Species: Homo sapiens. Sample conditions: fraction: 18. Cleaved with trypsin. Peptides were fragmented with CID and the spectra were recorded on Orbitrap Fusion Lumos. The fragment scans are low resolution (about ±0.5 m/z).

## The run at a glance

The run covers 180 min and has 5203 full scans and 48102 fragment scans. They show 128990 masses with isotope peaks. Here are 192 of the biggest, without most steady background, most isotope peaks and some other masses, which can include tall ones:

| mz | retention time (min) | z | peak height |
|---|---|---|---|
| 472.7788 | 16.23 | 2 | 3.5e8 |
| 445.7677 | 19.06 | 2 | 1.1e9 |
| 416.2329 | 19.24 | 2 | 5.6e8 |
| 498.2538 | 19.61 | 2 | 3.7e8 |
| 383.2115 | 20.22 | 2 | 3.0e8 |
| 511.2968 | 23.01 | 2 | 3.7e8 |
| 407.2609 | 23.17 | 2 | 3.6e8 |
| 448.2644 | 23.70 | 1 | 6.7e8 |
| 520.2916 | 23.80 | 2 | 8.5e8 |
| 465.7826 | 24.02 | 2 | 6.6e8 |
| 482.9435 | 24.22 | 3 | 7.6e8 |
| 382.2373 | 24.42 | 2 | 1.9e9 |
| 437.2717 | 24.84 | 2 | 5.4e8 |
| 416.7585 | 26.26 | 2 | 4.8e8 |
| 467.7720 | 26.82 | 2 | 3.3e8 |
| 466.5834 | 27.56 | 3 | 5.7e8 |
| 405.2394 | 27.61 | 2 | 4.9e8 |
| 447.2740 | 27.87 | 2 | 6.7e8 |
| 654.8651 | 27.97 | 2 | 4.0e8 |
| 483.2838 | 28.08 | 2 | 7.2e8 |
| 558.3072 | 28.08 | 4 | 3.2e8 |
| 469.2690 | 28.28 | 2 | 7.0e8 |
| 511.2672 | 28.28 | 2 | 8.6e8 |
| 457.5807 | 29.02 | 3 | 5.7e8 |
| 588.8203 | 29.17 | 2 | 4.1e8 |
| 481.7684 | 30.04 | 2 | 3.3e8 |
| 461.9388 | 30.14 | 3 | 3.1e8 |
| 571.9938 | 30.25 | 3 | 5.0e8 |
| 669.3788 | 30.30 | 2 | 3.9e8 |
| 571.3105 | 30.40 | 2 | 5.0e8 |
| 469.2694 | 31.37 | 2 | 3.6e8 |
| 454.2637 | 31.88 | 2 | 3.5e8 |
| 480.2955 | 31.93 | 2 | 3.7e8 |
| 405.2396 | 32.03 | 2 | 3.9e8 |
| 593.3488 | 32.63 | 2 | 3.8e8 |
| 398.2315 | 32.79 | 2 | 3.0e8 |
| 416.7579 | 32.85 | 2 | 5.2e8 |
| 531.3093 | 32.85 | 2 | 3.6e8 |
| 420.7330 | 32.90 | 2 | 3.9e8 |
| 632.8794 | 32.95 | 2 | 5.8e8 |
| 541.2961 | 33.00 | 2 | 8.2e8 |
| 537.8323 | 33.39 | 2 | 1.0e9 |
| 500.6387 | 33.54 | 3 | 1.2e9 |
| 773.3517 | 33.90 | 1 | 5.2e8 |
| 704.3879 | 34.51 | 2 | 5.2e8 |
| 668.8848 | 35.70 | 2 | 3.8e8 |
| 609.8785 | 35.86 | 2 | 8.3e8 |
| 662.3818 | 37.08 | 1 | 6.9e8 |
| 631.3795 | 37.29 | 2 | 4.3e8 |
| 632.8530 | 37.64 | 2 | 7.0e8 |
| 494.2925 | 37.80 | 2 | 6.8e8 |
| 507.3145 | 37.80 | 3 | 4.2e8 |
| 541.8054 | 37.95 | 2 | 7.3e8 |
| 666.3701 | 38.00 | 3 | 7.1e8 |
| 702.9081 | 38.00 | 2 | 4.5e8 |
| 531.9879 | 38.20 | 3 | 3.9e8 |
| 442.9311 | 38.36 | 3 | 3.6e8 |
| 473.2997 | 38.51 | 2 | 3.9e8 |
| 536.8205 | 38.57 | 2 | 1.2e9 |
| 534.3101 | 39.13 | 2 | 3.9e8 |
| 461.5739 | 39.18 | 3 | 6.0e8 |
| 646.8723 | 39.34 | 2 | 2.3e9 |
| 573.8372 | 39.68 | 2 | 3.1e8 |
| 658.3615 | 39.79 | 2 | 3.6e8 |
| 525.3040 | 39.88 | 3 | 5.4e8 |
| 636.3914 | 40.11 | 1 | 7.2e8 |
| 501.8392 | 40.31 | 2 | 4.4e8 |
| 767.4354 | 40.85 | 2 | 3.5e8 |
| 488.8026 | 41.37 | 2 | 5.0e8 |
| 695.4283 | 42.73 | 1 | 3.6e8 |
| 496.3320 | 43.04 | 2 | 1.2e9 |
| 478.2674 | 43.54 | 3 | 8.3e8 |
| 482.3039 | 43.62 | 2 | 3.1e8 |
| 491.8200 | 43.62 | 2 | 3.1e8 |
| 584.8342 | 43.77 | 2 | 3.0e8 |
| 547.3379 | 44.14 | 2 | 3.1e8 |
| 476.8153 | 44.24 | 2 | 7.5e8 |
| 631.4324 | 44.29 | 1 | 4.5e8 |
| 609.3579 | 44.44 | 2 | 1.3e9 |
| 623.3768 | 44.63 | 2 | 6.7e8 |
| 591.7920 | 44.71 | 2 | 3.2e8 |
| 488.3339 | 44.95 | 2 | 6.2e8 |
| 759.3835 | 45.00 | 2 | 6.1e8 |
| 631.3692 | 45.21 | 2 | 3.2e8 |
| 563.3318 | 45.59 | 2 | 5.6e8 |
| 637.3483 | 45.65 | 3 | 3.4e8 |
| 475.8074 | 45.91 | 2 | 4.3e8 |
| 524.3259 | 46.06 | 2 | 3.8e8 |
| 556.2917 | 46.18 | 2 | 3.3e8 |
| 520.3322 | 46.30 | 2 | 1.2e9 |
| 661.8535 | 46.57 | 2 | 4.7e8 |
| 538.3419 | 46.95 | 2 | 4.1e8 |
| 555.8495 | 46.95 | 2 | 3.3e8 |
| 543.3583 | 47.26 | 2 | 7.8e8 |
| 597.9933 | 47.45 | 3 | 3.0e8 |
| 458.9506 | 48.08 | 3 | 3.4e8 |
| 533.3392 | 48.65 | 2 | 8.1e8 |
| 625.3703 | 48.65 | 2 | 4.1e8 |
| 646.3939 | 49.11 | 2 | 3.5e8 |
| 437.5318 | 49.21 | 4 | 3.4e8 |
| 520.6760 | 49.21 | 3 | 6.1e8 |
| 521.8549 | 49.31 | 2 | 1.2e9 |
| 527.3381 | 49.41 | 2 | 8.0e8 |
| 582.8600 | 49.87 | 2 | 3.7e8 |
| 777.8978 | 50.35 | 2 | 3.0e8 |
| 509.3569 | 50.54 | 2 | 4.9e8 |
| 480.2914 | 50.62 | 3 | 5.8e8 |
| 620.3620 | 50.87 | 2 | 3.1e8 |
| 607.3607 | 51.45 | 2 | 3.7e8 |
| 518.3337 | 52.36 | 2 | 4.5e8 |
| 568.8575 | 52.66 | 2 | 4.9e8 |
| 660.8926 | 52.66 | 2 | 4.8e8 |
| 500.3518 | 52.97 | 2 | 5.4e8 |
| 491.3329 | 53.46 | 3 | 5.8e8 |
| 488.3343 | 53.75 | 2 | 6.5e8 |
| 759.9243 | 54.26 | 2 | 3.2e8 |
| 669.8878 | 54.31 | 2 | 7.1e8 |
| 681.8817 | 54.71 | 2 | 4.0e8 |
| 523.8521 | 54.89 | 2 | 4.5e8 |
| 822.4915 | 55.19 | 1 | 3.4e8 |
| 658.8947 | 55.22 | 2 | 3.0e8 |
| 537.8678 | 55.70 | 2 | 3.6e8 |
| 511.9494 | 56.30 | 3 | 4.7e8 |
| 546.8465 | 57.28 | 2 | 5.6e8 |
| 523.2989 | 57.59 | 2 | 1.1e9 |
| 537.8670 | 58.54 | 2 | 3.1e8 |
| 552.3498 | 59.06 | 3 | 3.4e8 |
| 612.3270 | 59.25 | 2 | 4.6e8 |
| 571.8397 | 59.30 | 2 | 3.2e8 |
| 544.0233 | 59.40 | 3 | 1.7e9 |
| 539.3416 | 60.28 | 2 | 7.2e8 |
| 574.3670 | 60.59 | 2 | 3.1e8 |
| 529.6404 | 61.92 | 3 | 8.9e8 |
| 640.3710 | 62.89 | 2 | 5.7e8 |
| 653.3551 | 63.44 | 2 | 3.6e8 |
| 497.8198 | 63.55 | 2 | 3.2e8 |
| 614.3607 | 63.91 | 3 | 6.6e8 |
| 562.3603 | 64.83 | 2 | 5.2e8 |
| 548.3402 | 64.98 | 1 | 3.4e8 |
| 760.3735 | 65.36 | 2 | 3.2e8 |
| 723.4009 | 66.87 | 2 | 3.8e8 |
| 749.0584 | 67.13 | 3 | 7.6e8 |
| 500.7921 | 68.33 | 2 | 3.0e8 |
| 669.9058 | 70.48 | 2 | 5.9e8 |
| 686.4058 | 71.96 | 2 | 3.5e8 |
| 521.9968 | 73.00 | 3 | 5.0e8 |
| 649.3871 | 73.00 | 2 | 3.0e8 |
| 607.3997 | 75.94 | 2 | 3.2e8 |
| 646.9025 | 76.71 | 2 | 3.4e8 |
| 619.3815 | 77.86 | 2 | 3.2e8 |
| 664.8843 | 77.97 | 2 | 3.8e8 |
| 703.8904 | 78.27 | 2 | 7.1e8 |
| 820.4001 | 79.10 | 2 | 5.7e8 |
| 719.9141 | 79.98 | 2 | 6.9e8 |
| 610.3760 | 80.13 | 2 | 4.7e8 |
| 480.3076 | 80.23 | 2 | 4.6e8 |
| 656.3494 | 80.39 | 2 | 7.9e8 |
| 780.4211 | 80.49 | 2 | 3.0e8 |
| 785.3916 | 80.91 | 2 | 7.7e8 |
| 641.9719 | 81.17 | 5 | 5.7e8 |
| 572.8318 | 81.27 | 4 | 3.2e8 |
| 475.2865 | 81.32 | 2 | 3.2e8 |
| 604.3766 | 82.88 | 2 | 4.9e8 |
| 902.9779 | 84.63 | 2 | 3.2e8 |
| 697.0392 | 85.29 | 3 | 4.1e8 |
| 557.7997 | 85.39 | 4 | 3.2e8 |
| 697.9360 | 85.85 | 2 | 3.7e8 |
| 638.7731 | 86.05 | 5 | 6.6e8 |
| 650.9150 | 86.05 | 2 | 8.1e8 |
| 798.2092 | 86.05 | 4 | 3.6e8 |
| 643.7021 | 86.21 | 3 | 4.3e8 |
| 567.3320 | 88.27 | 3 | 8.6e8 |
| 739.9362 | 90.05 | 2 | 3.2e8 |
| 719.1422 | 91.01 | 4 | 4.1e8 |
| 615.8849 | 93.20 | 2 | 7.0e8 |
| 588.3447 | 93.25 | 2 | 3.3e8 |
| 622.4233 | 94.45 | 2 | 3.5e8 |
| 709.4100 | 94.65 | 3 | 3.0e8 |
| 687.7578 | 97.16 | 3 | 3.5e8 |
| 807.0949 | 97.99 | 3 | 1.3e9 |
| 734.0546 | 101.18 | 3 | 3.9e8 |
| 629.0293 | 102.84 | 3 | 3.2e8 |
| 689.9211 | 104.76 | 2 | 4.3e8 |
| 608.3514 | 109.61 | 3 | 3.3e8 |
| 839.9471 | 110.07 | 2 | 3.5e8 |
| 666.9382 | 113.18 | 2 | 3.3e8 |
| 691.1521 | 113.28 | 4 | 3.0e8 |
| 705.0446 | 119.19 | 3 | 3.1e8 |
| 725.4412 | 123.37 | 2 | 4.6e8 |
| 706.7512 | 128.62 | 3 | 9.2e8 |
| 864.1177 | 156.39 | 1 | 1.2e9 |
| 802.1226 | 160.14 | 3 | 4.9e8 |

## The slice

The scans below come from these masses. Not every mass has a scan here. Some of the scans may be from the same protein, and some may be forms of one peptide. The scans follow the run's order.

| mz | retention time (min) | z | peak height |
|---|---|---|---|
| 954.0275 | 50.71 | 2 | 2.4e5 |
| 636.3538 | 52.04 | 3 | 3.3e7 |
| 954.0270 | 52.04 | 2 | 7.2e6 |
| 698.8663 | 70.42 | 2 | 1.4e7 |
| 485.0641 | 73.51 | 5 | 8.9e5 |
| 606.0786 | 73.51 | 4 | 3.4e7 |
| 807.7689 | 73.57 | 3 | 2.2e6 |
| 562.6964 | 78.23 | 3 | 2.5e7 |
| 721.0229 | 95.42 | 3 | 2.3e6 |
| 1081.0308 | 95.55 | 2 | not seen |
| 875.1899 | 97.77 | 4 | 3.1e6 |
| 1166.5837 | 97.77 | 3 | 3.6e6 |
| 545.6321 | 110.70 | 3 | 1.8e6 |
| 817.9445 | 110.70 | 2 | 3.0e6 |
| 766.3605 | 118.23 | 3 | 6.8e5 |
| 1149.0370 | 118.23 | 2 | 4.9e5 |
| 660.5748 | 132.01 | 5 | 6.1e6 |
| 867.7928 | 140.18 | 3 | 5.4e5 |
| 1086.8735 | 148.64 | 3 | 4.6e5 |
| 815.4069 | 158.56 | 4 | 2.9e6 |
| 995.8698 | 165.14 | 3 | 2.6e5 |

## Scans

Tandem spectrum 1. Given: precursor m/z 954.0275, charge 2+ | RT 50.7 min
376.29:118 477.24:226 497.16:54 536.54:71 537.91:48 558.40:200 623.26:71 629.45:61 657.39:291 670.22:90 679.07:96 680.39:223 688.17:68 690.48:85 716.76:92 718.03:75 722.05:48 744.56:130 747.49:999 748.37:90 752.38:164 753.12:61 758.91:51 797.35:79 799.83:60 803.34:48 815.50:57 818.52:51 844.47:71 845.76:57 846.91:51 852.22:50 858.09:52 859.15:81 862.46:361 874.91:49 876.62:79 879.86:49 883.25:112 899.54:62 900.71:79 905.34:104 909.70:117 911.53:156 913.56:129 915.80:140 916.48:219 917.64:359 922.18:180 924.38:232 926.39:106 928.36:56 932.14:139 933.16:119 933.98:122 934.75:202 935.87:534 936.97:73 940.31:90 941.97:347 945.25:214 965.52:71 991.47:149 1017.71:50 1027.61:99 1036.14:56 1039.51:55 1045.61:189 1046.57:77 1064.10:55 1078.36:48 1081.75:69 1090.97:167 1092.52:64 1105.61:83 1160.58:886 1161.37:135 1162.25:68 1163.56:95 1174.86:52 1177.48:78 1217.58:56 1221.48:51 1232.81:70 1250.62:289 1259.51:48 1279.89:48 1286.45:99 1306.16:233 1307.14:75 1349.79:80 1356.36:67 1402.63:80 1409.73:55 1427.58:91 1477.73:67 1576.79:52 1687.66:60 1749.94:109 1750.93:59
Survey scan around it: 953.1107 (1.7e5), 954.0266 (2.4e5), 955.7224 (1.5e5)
Potential peptides: {"[TMT6plex]-TVQVSATEDGNVTK[TMT6plex]": "99%"}
Annotated peaks:
ion	m/z
y1 +K[TMT6plex]	376.29
y2 +T	477.24
y4 +NV	690.48
y5 +G	747.49
y6 +D	862.46
y7 +E	991.47
y8 +T	1092.52
y9 +A	1163.56
y10 +S	1250.62
y11 +V	1349.79
y12 +Q	1477.73
y13 +V	1576.79
b4	657.39
b5 +S	744.56
b6 +A	815.50
b7 +T	916.48
b8 +E	1045.61
b9 +D	1160.58
b10 +G	1217.58
y6-18	844.47
b7-17	899.54
b8-18	1027.61
a4	629.45
b3 or y3-18	558.40
precursor-18(2+)	945.25
y5 isotope	748.37
b8 isotope	1046.57

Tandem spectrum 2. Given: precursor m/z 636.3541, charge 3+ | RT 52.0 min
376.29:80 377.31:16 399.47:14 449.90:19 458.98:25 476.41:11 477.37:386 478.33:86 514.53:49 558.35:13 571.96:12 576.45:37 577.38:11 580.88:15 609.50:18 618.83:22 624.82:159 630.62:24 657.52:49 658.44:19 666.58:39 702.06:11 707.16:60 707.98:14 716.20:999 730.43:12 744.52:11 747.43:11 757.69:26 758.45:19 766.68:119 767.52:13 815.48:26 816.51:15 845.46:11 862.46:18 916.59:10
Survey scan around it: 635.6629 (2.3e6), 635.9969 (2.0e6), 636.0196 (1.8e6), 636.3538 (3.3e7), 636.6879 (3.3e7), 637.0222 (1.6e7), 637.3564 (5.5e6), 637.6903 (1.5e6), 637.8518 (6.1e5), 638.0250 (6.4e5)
Same neutral mass as scan 1, at another charge. Shared peaks include that scan's b4, b6, y1 and y2.
Potential peptides: {"[TMT6plex]-TVQVSATEDGNVTK[TMT6plex]": "99%"}
Annotated peaks:
ion	m/z
y1 +K[TMT6plex]	376.29
y2 +T	477.37
y3 +V	576.45
b4	657.52
b6 +SA	815.48
b7(2+) +T	458.98
b12(2+)	716.20
b13(2+) +T	766.68
b8-18(2+)	514.53
precursor-18(3+)	630.62
y1 isotope	377.31
y2 isotope	478.33
y3 isotope	577.38
b4 isotope	658.44
b6 isotope	816.51

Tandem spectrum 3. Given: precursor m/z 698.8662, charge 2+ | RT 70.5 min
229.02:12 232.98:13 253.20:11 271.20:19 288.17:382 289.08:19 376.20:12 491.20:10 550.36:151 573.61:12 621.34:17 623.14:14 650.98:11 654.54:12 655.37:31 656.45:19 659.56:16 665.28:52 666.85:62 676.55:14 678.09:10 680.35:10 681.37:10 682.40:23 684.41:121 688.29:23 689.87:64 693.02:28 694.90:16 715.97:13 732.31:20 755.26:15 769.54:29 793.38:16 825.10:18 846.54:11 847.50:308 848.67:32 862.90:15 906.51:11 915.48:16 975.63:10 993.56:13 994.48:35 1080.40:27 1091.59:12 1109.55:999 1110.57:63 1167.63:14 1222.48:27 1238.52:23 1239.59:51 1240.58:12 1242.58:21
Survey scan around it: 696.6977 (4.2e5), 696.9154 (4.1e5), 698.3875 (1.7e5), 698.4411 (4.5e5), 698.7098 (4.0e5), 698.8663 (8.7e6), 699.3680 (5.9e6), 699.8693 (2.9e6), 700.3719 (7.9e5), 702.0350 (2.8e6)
Potential peptides: {"[TMT6plex]-SSSLQDFDIR": "99%"}
Annotated peaks:
ion	m/z
y2 +IR	288.17
y4 +FD	550.36
y5 +D	665.28
y9	1080.40
b5	732.31
b6 +D	847.50
b7 +F	994.48
b8 +D	1109.55
b9 +I	1222.48
precursor-18(2+)	689.87
b6 isotope	848.67
b8 isotope	1110.57

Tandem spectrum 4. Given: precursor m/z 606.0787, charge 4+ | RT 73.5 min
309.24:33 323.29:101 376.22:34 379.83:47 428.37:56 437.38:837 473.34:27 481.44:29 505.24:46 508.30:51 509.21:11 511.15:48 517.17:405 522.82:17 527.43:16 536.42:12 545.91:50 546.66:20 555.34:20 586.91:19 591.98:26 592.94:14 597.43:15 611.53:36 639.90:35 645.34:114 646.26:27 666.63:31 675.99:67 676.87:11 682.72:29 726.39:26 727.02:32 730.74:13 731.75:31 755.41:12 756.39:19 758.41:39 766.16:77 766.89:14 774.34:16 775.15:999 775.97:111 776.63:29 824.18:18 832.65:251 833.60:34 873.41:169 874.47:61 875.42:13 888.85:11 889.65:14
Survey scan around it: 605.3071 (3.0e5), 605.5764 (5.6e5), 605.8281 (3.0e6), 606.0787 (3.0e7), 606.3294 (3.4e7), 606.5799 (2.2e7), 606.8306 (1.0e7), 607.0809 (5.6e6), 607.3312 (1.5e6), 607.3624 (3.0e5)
Potential peptides: {"[TMT6plex]-YDHLDPTEMEK[TMT6plex]VEK[TMT6plex]": "99%"}
Annotated peaks:
ion	m/z
y1 +K[TMT6plex]	376.22
y2 +E	505.24
y5(2+) +EK[TMT6plex]V	545.91
y7(2+) +EM	675.99
y8(2+) +T	726.39
y9(2+) +P	775.15
y9(3+)	517.17
y10(2+) +D	832.65
b2 +[TMT6plex]-YD	508.30
b3 +H	645.34
b3(2+)	323.29
b4 +L	758.41
b4(2+)	379.83
b5 +D	873.41
b5(2+)	437.38
b2 isotope	509.21
b3 isotope	646.26
b5 isotope	874.47

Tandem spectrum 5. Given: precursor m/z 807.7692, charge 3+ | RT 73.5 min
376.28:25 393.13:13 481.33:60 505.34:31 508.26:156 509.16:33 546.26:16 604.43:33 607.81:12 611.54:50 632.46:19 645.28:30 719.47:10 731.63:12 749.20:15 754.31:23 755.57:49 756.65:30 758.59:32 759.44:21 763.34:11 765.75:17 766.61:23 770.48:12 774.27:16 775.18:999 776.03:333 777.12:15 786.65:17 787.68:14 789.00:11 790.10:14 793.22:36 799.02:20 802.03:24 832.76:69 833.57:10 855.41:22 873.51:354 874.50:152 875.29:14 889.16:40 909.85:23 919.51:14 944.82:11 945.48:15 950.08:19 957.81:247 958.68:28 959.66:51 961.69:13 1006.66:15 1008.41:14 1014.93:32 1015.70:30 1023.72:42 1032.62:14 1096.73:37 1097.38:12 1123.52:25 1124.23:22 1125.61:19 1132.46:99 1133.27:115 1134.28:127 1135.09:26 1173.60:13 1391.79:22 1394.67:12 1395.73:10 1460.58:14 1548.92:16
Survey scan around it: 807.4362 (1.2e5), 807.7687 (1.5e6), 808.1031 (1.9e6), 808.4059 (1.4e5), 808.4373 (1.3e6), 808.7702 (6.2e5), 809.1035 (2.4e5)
Same neutral mass as scan 4, in a different charge state and at about the same time. Recurring here: that scan's b2, b3, b5, y1, y2, y9(2+) and y10(2+).
Potential peptides: {"[TMT6plex]-YDHLDPTEMEK[TMT6plex]VEK[TMT6plex]": "99%"}
Annotated peaks:
ion	m/z
y1 +K[TMT6plex]	376.28
y2 +E	505.34
y3 +V	604.43
y4(2+) +K[TMT6plex]	481.33
y6(2+) +ME	611.54
y9 +PTE	1548.92
y9(2+)	775.18
y10(2+) +D	832.76
y11(2+) +L	889.16
y12(2+) +H	957.81
b2 +[TMT6plex]-YD	508.26
b3 +H	645.28
b5 +LD	873.51
b13(2+)	1023.72
b5-18	855.41
precursor-18(3+)	802.03
b2 isotope	509.16
b5 isotope	874.50

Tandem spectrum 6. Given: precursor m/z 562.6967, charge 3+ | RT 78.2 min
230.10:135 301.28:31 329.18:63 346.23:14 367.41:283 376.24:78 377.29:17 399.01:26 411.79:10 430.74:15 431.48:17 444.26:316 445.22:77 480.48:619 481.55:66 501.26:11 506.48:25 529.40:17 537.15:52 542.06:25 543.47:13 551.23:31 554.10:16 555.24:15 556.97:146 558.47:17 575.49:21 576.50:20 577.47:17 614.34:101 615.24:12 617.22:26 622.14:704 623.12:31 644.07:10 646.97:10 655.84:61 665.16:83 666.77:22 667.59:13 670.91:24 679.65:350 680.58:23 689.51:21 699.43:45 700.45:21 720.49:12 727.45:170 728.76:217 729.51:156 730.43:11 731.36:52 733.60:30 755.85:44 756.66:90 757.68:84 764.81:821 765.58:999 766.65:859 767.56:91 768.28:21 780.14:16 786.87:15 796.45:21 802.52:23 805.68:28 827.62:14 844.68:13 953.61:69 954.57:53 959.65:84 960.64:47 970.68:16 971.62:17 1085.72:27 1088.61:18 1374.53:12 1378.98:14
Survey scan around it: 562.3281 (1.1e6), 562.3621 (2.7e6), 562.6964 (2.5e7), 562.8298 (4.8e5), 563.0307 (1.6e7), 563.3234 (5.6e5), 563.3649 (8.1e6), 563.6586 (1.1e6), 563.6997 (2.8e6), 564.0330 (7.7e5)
Potential peptides: {"[TMT6plex]-VDLGLPEK[TMT6plex]K[TMT6plex]": "99%"}
Annotated peaks:
ion	m/z
y1 +K[TMT6plex]	376.24
y2 +K[TMT6plex]	733.60
y2(2+)	367.41
y4 +PE	959.65
y4(2+)	480.48
y7(2+) +LGL	622.14
y8(2+) +D	679.65
b1 +[TMT6plex]-V	329.18
b2 +D	444.26
b4 +LG	614.34
b5 +L	727.45
b7 +PE	953.61
b8(2+) +K[TMT6plex]	655.84
a1	301.28
y1 isotope	377.29
b2 isotope	445.22
b4 isotope	615.24
b7 isotope	954.57
y4 isotope	960.64

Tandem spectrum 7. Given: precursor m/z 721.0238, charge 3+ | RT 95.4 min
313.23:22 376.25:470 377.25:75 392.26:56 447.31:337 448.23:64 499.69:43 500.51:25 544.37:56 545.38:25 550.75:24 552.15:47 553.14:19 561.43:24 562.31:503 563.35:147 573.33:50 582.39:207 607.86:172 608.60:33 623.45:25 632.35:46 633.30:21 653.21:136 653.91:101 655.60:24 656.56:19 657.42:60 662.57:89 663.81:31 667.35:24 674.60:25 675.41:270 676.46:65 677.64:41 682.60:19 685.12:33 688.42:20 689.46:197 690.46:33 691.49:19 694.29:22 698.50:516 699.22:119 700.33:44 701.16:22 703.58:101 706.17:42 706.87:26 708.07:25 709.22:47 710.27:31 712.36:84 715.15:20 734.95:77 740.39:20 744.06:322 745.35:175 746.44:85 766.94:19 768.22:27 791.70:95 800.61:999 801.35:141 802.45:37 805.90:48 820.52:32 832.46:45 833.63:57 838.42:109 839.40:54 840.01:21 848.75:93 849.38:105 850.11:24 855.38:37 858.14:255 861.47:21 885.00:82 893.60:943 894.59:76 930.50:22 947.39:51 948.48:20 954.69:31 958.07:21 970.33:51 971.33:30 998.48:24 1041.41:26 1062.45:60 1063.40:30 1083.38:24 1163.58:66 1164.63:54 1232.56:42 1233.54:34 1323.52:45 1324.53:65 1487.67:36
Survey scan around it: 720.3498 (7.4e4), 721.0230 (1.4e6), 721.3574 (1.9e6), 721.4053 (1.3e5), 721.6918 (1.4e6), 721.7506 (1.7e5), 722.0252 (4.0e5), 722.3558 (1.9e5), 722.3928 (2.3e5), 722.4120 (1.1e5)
Potential peptides: {"[TMT6plex]-C[Carbamidomethyl]LELSDDTC[Carbamidomethyl]YLDAK[TMT6plex]": "99%"}
Annotated peaks:
ion	m/z
y1 +K[TMT6plex]	376.25
y2 +A	447.31
y3 +D	562.31
y4 +L	675.41
y5 +Y	838.42
y6 +C[Carbamidomethyl]	998.48
y8(2+) +DT	607.86
b3 +[TMT6plex]-C[Carbamidomethyl]LE	632.35
b4 +L	745.35
b5 +S	832.46
b6 +D	947.39
b7 +D	1062.45
b8 +T	1163.58
b8(2+)	582.39
b9 +C[Carbamidomethyl]	1323.52
b9(2+)	662.57
b10(2+) +Y	744.06
b11(2+) +L	800.61
b12(2+) +D	858.14
b13(2+) +A	893.60
y4-18	657.42
b9-18(2+)	653.21
b12-18(2+)	848.75
y1 isotope	377.25
y2 isotope	448.23
y3 isotope	563.35
b3 isotope	633.30
y4 isotope	676.46
b4 isotope	746.44
y5 isotope	839.40
b6 isotope	948.48
b7 isotope	1063.40
b8 isotope	1164.63

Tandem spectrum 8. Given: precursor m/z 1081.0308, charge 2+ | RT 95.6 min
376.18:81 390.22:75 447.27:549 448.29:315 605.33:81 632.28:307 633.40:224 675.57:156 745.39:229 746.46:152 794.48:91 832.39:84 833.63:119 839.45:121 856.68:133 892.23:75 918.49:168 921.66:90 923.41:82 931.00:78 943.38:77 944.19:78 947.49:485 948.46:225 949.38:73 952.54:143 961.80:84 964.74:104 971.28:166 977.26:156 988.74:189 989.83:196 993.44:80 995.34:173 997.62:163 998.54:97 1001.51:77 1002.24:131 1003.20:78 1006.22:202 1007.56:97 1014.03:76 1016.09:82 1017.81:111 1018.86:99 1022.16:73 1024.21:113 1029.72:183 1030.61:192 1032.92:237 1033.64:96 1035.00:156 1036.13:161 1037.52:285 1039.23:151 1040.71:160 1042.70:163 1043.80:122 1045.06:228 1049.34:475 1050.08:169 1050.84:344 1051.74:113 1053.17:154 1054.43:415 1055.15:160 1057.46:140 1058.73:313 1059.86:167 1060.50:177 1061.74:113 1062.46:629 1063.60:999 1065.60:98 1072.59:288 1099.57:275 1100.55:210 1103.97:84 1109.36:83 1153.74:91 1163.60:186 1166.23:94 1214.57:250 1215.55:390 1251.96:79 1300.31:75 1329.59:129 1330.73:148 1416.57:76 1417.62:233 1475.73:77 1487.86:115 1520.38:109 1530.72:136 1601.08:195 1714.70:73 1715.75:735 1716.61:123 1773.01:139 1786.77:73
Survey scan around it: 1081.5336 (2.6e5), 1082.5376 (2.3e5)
Same neutral mass as scan 7, at another charge and at about the same time. The peaks in common include scan 7's b4, b5, b6, b7, b8, y1, y2 and y6.
Potential peptides: {"[TMT6plex]-C[Carbamidomethyl]LELSDDTC[Carbamidomethyl]YLDAK[TMT6plex]": "99%"}
Annotated peaks:
ion	m/z
y1 +K[TMT6plex]	376.18
y2 +A	447.27
y6	998.54
y7 +T	1099.57
y8 +D	1214.57
y9 +D	1329.59
y10 +S	1416.57
b1 +[TMT6plex]-C[Carbamidomethyl]	390.22
b3 +LE	632.28
b4 +L	745.39
b5 +S	832.39
b6 +D	947.49
b7 +D	1062.46
b8 +T	1163.60
b12	1714.70
b6 isotope	948.46
y7 isotope	1100.55

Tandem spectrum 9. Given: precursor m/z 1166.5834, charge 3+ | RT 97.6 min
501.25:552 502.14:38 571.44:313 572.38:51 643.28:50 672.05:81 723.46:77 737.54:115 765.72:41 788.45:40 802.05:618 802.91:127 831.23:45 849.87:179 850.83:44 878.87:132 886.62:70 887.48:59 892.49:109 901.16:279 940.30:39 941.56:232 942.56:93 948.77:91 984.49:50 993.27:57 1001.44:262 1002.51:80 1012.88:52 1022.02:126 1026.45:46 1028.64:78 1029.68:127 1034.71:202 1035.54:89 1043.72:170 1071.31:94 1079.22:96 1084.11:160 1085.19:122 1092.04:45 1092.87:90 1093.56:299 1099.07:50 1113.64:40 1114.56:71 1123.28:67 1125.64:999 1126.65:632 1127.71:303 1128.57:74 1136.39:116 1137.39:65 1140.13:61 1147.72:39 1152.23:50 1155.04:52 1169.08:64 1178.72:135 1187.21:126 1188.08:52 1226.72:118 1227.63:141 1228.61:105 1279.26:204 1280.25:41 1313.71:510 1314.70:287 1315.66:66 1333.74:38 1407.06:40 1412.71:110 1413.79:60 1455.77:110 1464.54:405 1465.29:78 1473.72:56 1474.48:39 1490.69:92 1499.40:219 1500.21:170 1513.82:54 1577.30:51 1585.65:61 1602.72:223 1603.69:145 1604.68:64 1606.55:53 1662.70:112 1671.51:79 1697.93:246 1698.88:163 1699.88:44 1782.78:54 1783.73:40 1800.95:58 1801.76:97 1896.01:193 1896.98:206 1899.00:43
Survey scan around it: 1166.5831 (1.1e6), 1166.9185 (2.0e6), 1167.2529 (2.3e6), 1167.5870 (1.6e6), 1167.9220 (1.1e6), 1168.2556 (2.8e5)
Potential peptides: {"[TMT6plex]-RDPSSNDINGGMEPTPSTVSTPSPSADLLGLR": "99%"}
Annotated peaks:
ion	m/z
y5	571.44
y9	941.56
y10 +S	1028.64
y11 +P	1125.64
y12 +T	1226.72
y13 +S	1313.71
y14 +V	1412.71
y15 +T	1513.82
y17 +PS	1697.93
y19 +PT	1896.01
y19(2+)	948.77
y30(2+)	1499.40
b2 +[TMT6plex]-RD	501.25
b7	1001.44
b8 +I	1114.56
b10(2+) +NG	643.28
b11(2+) +G	672.05
b12 +M	1473.72
b12(2+)	737.54
b13 +E	1602.72
b13(2+)	802.05
b15 +PT	1800.95
b15(2+)	901.16
b18(2+) +PST	1043.72
b19(2+) +V	1092.87
b20(2+) +S	1136.39
b21(2+) +T	1187.21
b23(2+) +PS	1279.26
b27(2+)	1464.54
b29(2+) +LL	1577.30
b31(2+) +GL	1662.70
b13-17	1585.65
b15-18	1782.78
b18-18(2+)	1034.71
b19-18(2+)	1084.11
y30-17(2+) or y30-18(2+)	1490.69
b2 isotope	502.14
y5 isotope	572.38
y9 isotope	942.56
b7 isotope	1002.51
y11 isotope	1126.65
y14 isotope	1413.79
b13 isotope	1603.69
y17 isotope	1698.88
y19 isotope	1896.98

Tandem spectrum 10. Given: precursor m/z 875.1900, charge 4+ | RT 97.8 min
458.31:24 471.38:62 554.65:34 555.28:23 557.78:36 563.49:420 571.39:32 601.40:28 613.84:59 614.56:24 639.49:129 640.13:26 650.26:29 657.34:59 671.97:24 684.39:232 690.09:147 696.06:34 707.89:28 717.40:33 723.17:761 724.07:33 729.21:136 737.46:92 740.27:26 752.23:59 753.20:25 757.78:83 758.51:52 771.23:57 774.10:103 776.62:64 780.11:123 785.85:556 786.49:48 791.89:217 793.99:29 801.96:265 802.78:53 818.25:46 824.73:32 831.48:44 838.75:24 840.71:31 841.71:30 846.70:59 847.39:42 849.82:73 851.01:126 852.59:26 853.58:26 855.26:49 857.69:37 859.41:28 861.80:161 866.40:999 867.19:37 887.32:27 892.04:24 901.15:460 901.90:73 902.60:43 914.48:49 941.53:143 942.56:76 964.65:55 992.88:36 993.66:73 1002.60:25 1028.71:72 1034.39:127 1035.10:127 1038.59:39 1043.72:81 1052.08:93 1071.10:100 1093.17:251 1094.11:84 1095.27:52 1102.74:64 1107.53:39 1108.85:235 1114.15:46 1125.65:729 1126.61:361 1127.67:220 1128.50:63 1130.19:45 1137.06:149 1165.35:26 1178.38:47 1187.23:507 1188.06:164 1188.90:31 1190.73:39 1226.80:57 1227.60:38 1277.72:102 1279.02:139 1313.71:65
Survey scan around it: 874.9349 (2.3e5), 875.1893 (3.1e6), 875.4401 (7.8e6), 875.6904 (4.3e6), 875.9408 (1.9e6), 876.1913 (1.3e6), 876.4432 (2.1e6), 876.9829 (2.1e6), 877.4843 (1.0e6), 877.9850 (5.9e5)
Same neutral mass as scan 9, at another charge and at about the same time. The peaks in common include that scan's b19(2+), b21(2+), b23(2+), y5, y9, y10, y11 and y13.
Potential peptides: {"[TMT6plex]-RDPSSNDINGGMEPTPSTVSTPSPSADLLGLR": "99%"}
Annotated peaks:
ion	m/z
y4	458.31
y5 +L	571.39
y9	941.53
y10 +S	1028.71
y11 +P	1125.65
y11(2+)	563.49
y13 +ST	1313.71
b12(2+)	737.46
b13(2+) +E	801.96
b15(2+) +PT	901.15
b18(2+) +PST	1043.72
b19(2+) +V	1093.17
b21(2+) +ST	1187.23
b23(2+) +PS	1279.02
b18-18(2+)	1034.39
y9 isotope	942.56
y11 isotope	1126.61

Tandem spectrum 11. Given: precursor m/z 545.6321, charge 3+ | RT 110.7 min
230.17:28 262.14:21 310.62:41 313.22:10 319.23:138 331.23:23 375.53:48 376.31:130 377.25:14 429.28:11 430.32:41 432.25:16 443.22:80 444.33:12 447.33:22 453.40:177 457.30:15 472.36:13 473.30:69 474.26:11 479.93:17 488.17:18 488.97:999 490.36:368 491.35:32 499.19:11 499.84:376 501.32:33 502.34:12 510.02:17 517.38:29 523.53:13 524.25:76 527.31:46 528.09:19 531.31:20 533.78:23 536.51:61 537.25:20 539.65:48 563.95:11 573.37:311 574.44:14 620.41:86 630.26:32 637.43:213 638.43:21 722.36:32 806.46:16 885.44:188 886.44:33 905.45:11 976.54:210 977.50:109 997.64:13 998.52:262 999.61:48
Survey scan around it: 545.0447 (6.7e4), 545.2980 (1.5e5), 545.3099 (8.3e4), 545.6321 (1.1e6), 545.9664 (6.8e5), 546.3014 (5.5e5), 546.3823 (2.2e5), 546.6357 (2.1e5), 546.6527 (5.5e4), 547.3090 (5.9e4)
Potential peptides: {"[TMT6plex]-EFTDYLFNK[TMT6plex]": "99%"}
Annotated peaks:
ion	m/z
y1 +K[TMT6plex]	376.31
y2 +N	490.36
y3 +F	637.43
y3(2+)	319.23
b4	722.36
b5 +Y	885.44
b5(2+)	443.22
b6 +L	998.52
b6(2+)	499.84
b7(2+) +F	573.37
y2-17	473.30
y3-17	620.41
a1	331.23
y1 isotope	377.25
y2-17 isotope	474.26
y2 isotope	491.35
y3 isotope	638.43
b5 isotope	886.44
b6 isotope	999.61

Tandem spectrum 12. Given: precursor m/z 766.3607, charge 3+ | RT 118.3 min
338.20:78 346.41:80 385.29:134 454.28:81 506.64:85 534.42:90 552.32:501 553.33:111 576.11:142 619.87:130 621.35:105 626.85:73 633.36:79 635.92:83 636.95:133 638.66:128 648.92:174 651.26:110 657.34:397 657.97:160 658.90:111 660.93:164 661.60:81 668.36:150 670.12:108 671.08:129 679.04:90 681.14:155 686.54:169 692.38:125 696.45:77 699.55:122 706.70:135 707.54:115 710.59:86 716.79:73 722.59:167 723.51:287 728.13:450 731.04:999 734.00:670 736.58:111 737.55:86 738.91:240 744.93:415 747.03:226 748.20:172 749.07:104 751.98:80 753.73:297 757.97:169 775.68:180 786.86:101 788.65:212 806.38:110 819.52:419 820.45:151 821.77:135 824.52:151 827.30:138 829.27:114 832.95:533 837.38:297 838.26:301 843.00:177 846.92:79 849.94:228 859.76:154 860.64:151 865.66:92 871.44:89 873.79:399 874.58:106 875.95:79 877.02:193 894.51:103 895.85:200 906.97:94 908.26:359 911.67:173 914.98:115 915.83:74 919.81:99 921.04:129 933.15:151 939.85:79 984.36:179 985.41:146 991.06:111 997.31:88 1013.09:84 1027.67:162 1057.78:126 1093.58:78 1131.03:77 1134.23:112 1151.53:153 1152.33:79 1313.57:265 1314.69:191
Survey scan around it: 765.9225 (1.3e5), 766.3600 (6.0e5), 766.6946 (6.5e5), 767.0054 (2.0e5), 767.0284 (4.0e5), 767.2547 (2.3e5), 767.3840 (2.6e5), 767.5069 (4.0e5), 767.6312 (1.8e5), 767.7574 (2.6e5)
Potential peptides: {"[TMT6plex]-YSVLNNDDYFADVS[Phospho]PLR": "98%"}
Annotated peaks:
ion	m/z
y3 +PLR	385.29
y4 +S[Phospho]	552.32
y5 +V	651.26
y7 +AD	837.38
y8 +F	984.36
y14(2+)	859.76
b4	692.38
b5 +N	806.38
b8(2+) +NDD	576.11
b9 +Y	1313.57
b9(2+)	657.34
b10(2+) +F	731.04
b13(2+) +ADV	873.79
y4-98	454.28
y5-18	633.36
y6-98	668.36
b14-98(2+)	908.26
b16-98(2+)	1013.09
precursor-98(3+)	734.00
b9 isotope	1314.69

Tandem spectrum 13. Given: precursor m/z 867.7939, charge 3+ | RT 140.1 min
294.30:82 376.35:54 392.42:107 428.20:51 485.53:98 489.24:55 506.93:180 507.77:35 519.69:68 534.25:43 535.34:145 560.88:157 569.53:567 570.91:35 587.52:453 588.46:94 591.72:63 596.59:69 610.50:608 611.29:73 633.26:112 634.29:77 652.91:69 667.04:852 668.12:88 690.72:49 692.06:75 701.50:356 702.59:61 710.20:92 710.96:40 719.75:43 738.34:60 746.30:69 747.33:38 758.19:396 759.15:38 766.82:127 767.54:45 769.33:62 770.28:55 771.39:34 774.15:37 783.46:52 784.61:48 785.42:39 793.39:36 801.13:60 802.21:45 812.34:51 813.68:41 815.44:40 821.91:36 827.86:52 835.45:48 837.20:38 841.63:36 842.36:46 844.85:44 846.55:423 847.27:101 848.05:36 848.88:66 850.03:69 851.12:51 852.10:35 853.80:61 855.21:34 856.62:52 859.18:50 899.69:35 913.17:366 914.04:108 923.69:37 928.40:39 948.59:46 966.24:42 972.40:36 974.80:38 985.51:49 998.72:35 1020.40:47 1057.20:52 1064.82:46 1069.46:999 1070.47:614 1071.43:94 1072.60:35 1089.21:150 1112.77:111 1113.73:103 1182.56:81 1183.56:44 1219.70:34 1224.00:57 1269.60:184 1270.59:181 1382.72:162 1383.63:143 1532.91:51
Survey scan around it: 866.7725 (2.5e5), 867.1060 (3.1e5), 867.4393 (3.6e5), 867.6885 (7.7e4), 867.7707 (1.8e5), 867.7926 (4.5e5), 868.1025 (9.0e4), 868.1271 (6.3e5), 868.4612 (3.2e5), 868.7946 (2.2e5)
Potential peptides: {"[TMT6plex]-K[TMT6plex]PVADC[Trioxidation]VISIPSFFTDAER": "90%"}
Annotated peaks:
ion	m/z
y6	738.34
y8 +SF	972.40
y9 +P	1069.46
y9(2+)	535.34
y10 +I	1182.56
y11 +S	1269.60
y12 +I	1382.72
y12(2+)	692.06
b1 +[TMT6plex]-K[TMT6plex]	587.52
b1(2+)	294.30
b3 +PV	783.46
b3(2+)	392.42
b5(2+) +AD	485.53
b6(2+) +C[Trioxidation]	560.88
b7 +V	1219.70
b7(2+)	610.50
b8(2+) +I	667.04
b9(2+) +S	710.20
b10 +I	1532.91
b10(2+)	766.82
b11(2+) +P	815.44
b12(2+) +S	859.18
b9-18(2+)	701.50
b10-18(2+)	758.19
b1 isotope	588.46
y9 isotope	1070.47
y10 isotope	1183.56
y11 isotope	1270.59
y12 isotope	1383.63

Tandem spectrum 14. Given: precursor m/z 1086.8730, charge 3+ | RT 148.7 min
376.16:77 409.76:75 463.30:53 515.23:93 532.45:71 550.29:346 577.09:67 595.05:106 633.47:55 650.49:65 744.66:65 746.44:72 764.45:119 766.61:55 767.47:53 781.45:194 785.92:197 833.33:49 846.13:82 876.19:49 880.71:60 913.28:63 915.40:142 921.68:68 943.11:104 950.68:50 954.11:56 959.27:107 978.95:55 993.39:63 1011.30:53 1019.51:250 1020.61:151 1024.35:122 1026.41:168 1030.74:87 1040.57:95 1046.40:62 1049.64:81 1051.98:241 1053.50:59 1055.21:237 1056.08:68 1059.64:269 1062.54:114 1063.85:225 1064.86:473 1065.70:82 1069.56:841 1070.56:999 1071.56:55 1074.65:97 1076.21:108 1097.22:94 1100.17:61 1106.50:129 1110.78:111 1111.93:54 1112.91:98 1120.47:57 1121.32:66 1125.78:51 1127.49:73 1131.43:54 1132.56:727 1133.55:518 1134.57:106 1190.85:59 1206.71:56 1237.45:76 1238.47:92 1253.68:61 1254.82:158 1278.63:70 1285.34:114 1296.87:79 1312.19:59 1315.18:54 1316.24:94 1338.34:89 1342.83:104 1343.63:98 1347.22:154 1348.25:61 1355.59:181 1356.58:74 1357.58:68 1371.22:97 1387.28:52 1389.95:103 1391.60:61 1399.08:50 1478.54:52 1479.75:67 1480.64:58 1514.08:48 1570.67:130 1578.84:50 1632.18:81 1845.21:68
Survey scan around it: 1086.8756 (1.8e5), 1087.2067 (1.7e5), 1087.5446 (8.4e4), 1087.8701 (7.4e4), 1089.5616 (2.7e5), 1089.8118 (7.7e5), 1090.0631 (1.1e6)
Potential peptides: {"[TMT6plex]-LMSANASDLPLNIEC[Carbamidomethyl]FM[Oxidation]NDLDVSSK[TMT6plex]": "90%"}
Annotated peaks:
ion	m/z
y1 +K[TMT6plex]	376.16
y2 +S	463.30
y3 +S	550.29
y5 +DV	764.45
y8 +NDL	1106.50
y9 +M[Oxidation]	1253.68
y14(2+)	959.27
y16(2+) +PL	1063.85
y17(2+) +L	1120.47
b8	1019.51
b9 +L	1132.56
b11 +PL	1342.83
b13(2+) +NI	785.92
b22(2+)	1355.59
y16-18(2+)	1055.21
b8 isotope	1020.61
b9 isotope	1133.55

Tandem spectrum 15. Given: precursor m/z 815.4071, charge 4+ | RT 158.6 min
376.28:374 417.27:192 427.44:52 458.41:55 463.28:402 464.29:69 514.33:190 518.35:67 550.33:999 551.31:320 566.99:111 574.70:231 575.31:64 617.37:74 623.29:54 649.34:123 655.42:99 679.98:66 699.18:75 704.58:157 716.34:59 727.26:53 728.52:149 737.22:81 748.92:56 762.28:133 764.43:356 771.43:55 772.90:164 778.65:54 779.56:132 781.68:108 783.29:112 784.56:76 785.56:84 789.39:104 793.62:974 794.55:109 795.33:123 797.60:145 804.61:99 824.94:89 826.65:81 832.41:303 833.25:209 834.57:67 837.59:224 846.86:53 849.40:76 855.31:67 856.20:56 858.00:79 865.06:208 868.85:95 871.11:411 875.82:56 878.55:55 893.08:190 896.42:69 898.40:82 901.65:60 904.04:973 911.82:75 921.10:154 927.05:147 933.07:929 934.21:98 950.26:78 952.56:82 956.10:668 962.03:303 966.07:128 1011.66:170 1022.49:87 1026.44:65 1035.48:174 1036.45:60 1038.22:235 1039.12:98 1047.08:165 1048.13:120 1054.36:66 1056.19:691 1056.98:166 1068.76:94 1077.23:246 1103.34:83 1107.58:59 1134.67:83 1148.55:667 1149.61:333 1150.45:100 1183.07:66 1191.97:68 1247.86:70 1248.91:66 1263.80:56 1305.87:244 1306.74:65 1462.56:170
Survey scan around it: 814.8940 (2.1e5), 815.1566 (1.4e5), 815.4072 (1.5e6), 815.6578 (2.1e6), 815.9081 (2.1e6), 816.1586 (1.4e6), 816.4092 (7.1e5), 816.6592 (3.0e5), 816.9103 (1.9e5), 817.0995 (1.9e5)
The same neutral mass as scan 14, in a different charge state, but 10 min later. A modification may sit on another residue here, which would move the fragments between the two sites. Shared peaks include that scan's y1, y2, y3 and y5.
Potential peptides: {"[TMT6plex]-LM[Oxidation]SANASDLPLNIEC[Carbamidomethyl]FMNDLDVSSK[TMT6plex]": "99%"}
Annotated peaks:
ion	m/z
y1 +K[TMT6plex]	376.28
y2 +S	463.28
y3 +S	550.33
y4 +V	649.34
y5 +D	764.43
y11(2+)	772.90
y12(2+) +E	837.59
y16(2+)	1056.19
b5	762.28
b8 +ASD	1035.48
b9 +L	1148.55
b13(2+)	793.62
b14(2+) +E	858.00
b16(2+) +C[Carbamidomethyl]F	1011.66
b17(2+) +M	1077.23
y16-18(2+)	1047.08
b13-18(2+)	784.56
b21(2+) or y21(2+)	1305.87
y2 isotope	464.29
y3 isotope	551.31
b8 isotope	1036.45
b9 isotope	1149.61

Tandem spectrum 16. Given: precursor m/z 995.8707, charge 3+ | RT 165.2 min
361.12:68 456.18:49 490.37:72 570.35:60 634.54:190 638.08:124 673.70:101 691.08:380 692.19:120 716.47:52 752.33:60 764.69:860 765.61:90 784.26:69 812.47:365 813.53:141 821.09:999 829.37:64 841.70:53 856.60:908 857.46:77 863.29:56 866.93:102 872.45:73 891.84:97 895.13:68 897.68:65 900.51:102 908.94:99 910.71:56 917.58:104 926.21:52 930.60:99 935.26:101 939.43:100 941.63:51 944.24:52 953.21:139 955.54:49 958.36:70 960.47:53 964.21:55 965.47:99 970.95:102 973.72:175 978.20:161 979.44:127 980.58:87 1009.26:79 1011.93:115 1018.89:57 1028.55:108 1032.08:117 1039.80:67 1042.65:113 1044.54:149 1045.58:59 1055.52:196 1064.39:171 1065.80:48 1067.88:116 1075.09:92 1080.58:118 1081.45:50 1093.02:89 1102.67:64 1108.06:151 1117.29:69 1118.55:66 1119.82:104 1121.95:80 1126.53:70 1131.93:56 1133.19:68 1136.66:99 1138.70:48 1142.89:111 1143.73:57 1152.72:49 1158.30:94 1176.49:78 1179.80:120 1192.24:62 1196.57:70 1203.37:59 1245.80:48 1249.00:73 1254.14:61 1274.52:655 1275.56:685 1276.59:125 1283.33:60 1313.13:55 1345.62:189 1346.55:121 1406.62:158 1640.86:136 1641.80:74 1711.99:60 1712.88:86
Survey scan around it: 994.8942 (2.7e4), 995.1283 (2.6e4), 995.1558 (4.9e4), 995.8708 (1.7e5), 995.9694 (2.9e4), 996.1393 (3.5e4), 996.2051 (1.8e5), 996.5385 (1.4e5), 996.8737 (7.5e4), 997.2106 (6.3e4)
Potential peptides: {"[TMT6plex]-EGGLLLPASAELFIAPISDQMLEWR": "90%"}
Annotated peaks:
ion	m/z
y2 +WR	361.12
y8	1064.39
y10 +PI	1274.52
y11 +A	1345.62
b6	812.47
b10	1138.70
b12(2+) +EL	691.08
b13(2+) +F	764.69
b14 +I	1640.86
b14(2+)	821.09
b15 +A	1711.99
b15(2+)	856.60
b20(2+)	1126.53
b23(2+) +MLE	1313.13
b24(2+) +W	1406.62
b6 isotope	813.53
y11 isotope	1346.55
b14 isotope	1641.80

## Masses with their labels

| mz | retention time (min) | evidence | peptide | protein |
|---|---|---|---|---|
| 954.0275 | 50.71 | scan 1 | [TMT6plex]-TVQVSATEDGNVTK[TMT6plex] | GSDME |
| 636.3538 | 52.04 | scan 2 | [TMT6plex]-TVQVSATEDGNVTK[TMT6plex] | GSDME |
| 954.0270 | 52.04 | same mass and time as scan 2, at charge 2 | [TMT6plex]-TVQVSATEDGNVTK[TMT6plex] | GSDME |
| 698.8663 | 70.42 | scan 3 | [TMT6plex]-SSSLQDFDIR | POLE |
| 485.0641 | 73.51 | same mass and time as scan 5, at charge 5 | [TMT6plex]-YDHLDPTEMEK[TMT6plex]VEK[TMT6plex] | HSPA4L |
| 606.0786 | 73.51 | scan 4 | [TMT6plex]-YDHLDPTEMEK[TMT6plex]VEK[TMT6plex] | HSPA4L |
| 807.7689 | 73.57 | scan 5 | [TMT6plex]-YDHLDPTEMEK[TMT6plex]VEK[TMT6plex] | HSPA4L |
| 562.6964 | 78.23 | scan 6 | [TMT6plex]-VDLGLPEK[TMT6plex]K[TMT6plex] | KNOP1 |
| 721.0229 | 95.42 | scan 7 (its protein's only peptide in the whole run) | [TMT6plex]-C[Carbamidomethyl]LELSDDTC[Carbamidomethyl]YLDAK[TMT6plex] | KLHL36 (rests on one peptide) |
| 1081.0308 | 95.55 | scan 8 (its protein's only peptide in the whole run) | [TMT6plex]-C[Carbamidomethyl]LELSDDTC[Carbamidomethyl]YLDAK[TMT6plex] | KLHL36 (rests on one peptide) |
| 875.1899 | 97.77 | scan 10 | [TMT6plex]-RDPSSNDINGGMEPTPSTVSTPSPSADLLGLR | AP2A1 |
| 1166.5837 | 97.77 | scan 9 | [TMT6plex]-RDPSSNDINGGMEPTPSTVSTPSPSADLLGLR | AP2A1 |
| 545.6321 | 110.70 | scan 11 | [TMT6plex]-EFTDYLFNK[TMT6plex] | SOS1 (or a close relative) |
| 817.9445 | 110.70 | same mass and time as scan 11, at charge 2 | [TMT6plex]-EFTDYLFNK[TMT6plex] | SOS1 (or a close relative) |
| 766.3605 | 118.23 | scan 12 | [TMT6plex]-YSVLNNDDYFADVS[Phospho]PLR | KNOP1 |
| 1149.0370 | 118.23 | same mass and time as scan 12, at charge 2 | [TMT6plex]-YSVLNNDDYFADVS[Phospho]PLR | KNOP1 |
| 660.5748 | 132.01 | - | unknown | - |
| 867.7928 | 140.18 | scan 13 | [TMT6plex]-K[TMT6plex]PVADC[Trioxidation]VISIPSFFTDAER | HSPA4L |
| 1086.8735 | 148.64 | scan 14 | [TMT6plex]-LMSANASDLPLNIEC[Carbamidomethyl]FM[Oxidation]NDLDVSSK[TMT6plex] | HSPA4L |
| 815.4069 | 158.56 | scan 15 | [TMT6plex]-LM[Oxidation]SANASDLPLNIEC[Carbamidomethyl]FMNDLDVSSK[TMT6plex] | HSPA4L |
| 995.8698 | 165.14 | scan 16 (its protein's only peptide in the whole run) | [TMT6plex]-EGGLLLPASAELFIAPISDQMLEWR | PRMT6 (rests on one peptide) |

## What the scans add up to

- Scans 4, 5, 13, 14 and 15: 3 peptides of Heat shock 70 kDa protein 4L (HSPA4L, O95757). These scans cover residues 135-153, 276-300 and 726-739 of its 839 residues.
- Scans 6 and 12: 2 peptides of Lysine-rich nucleolar protein 1 (KNOP1, Q1ED39). These scans cover residues 8-16 and 29-45 of its 458 residues.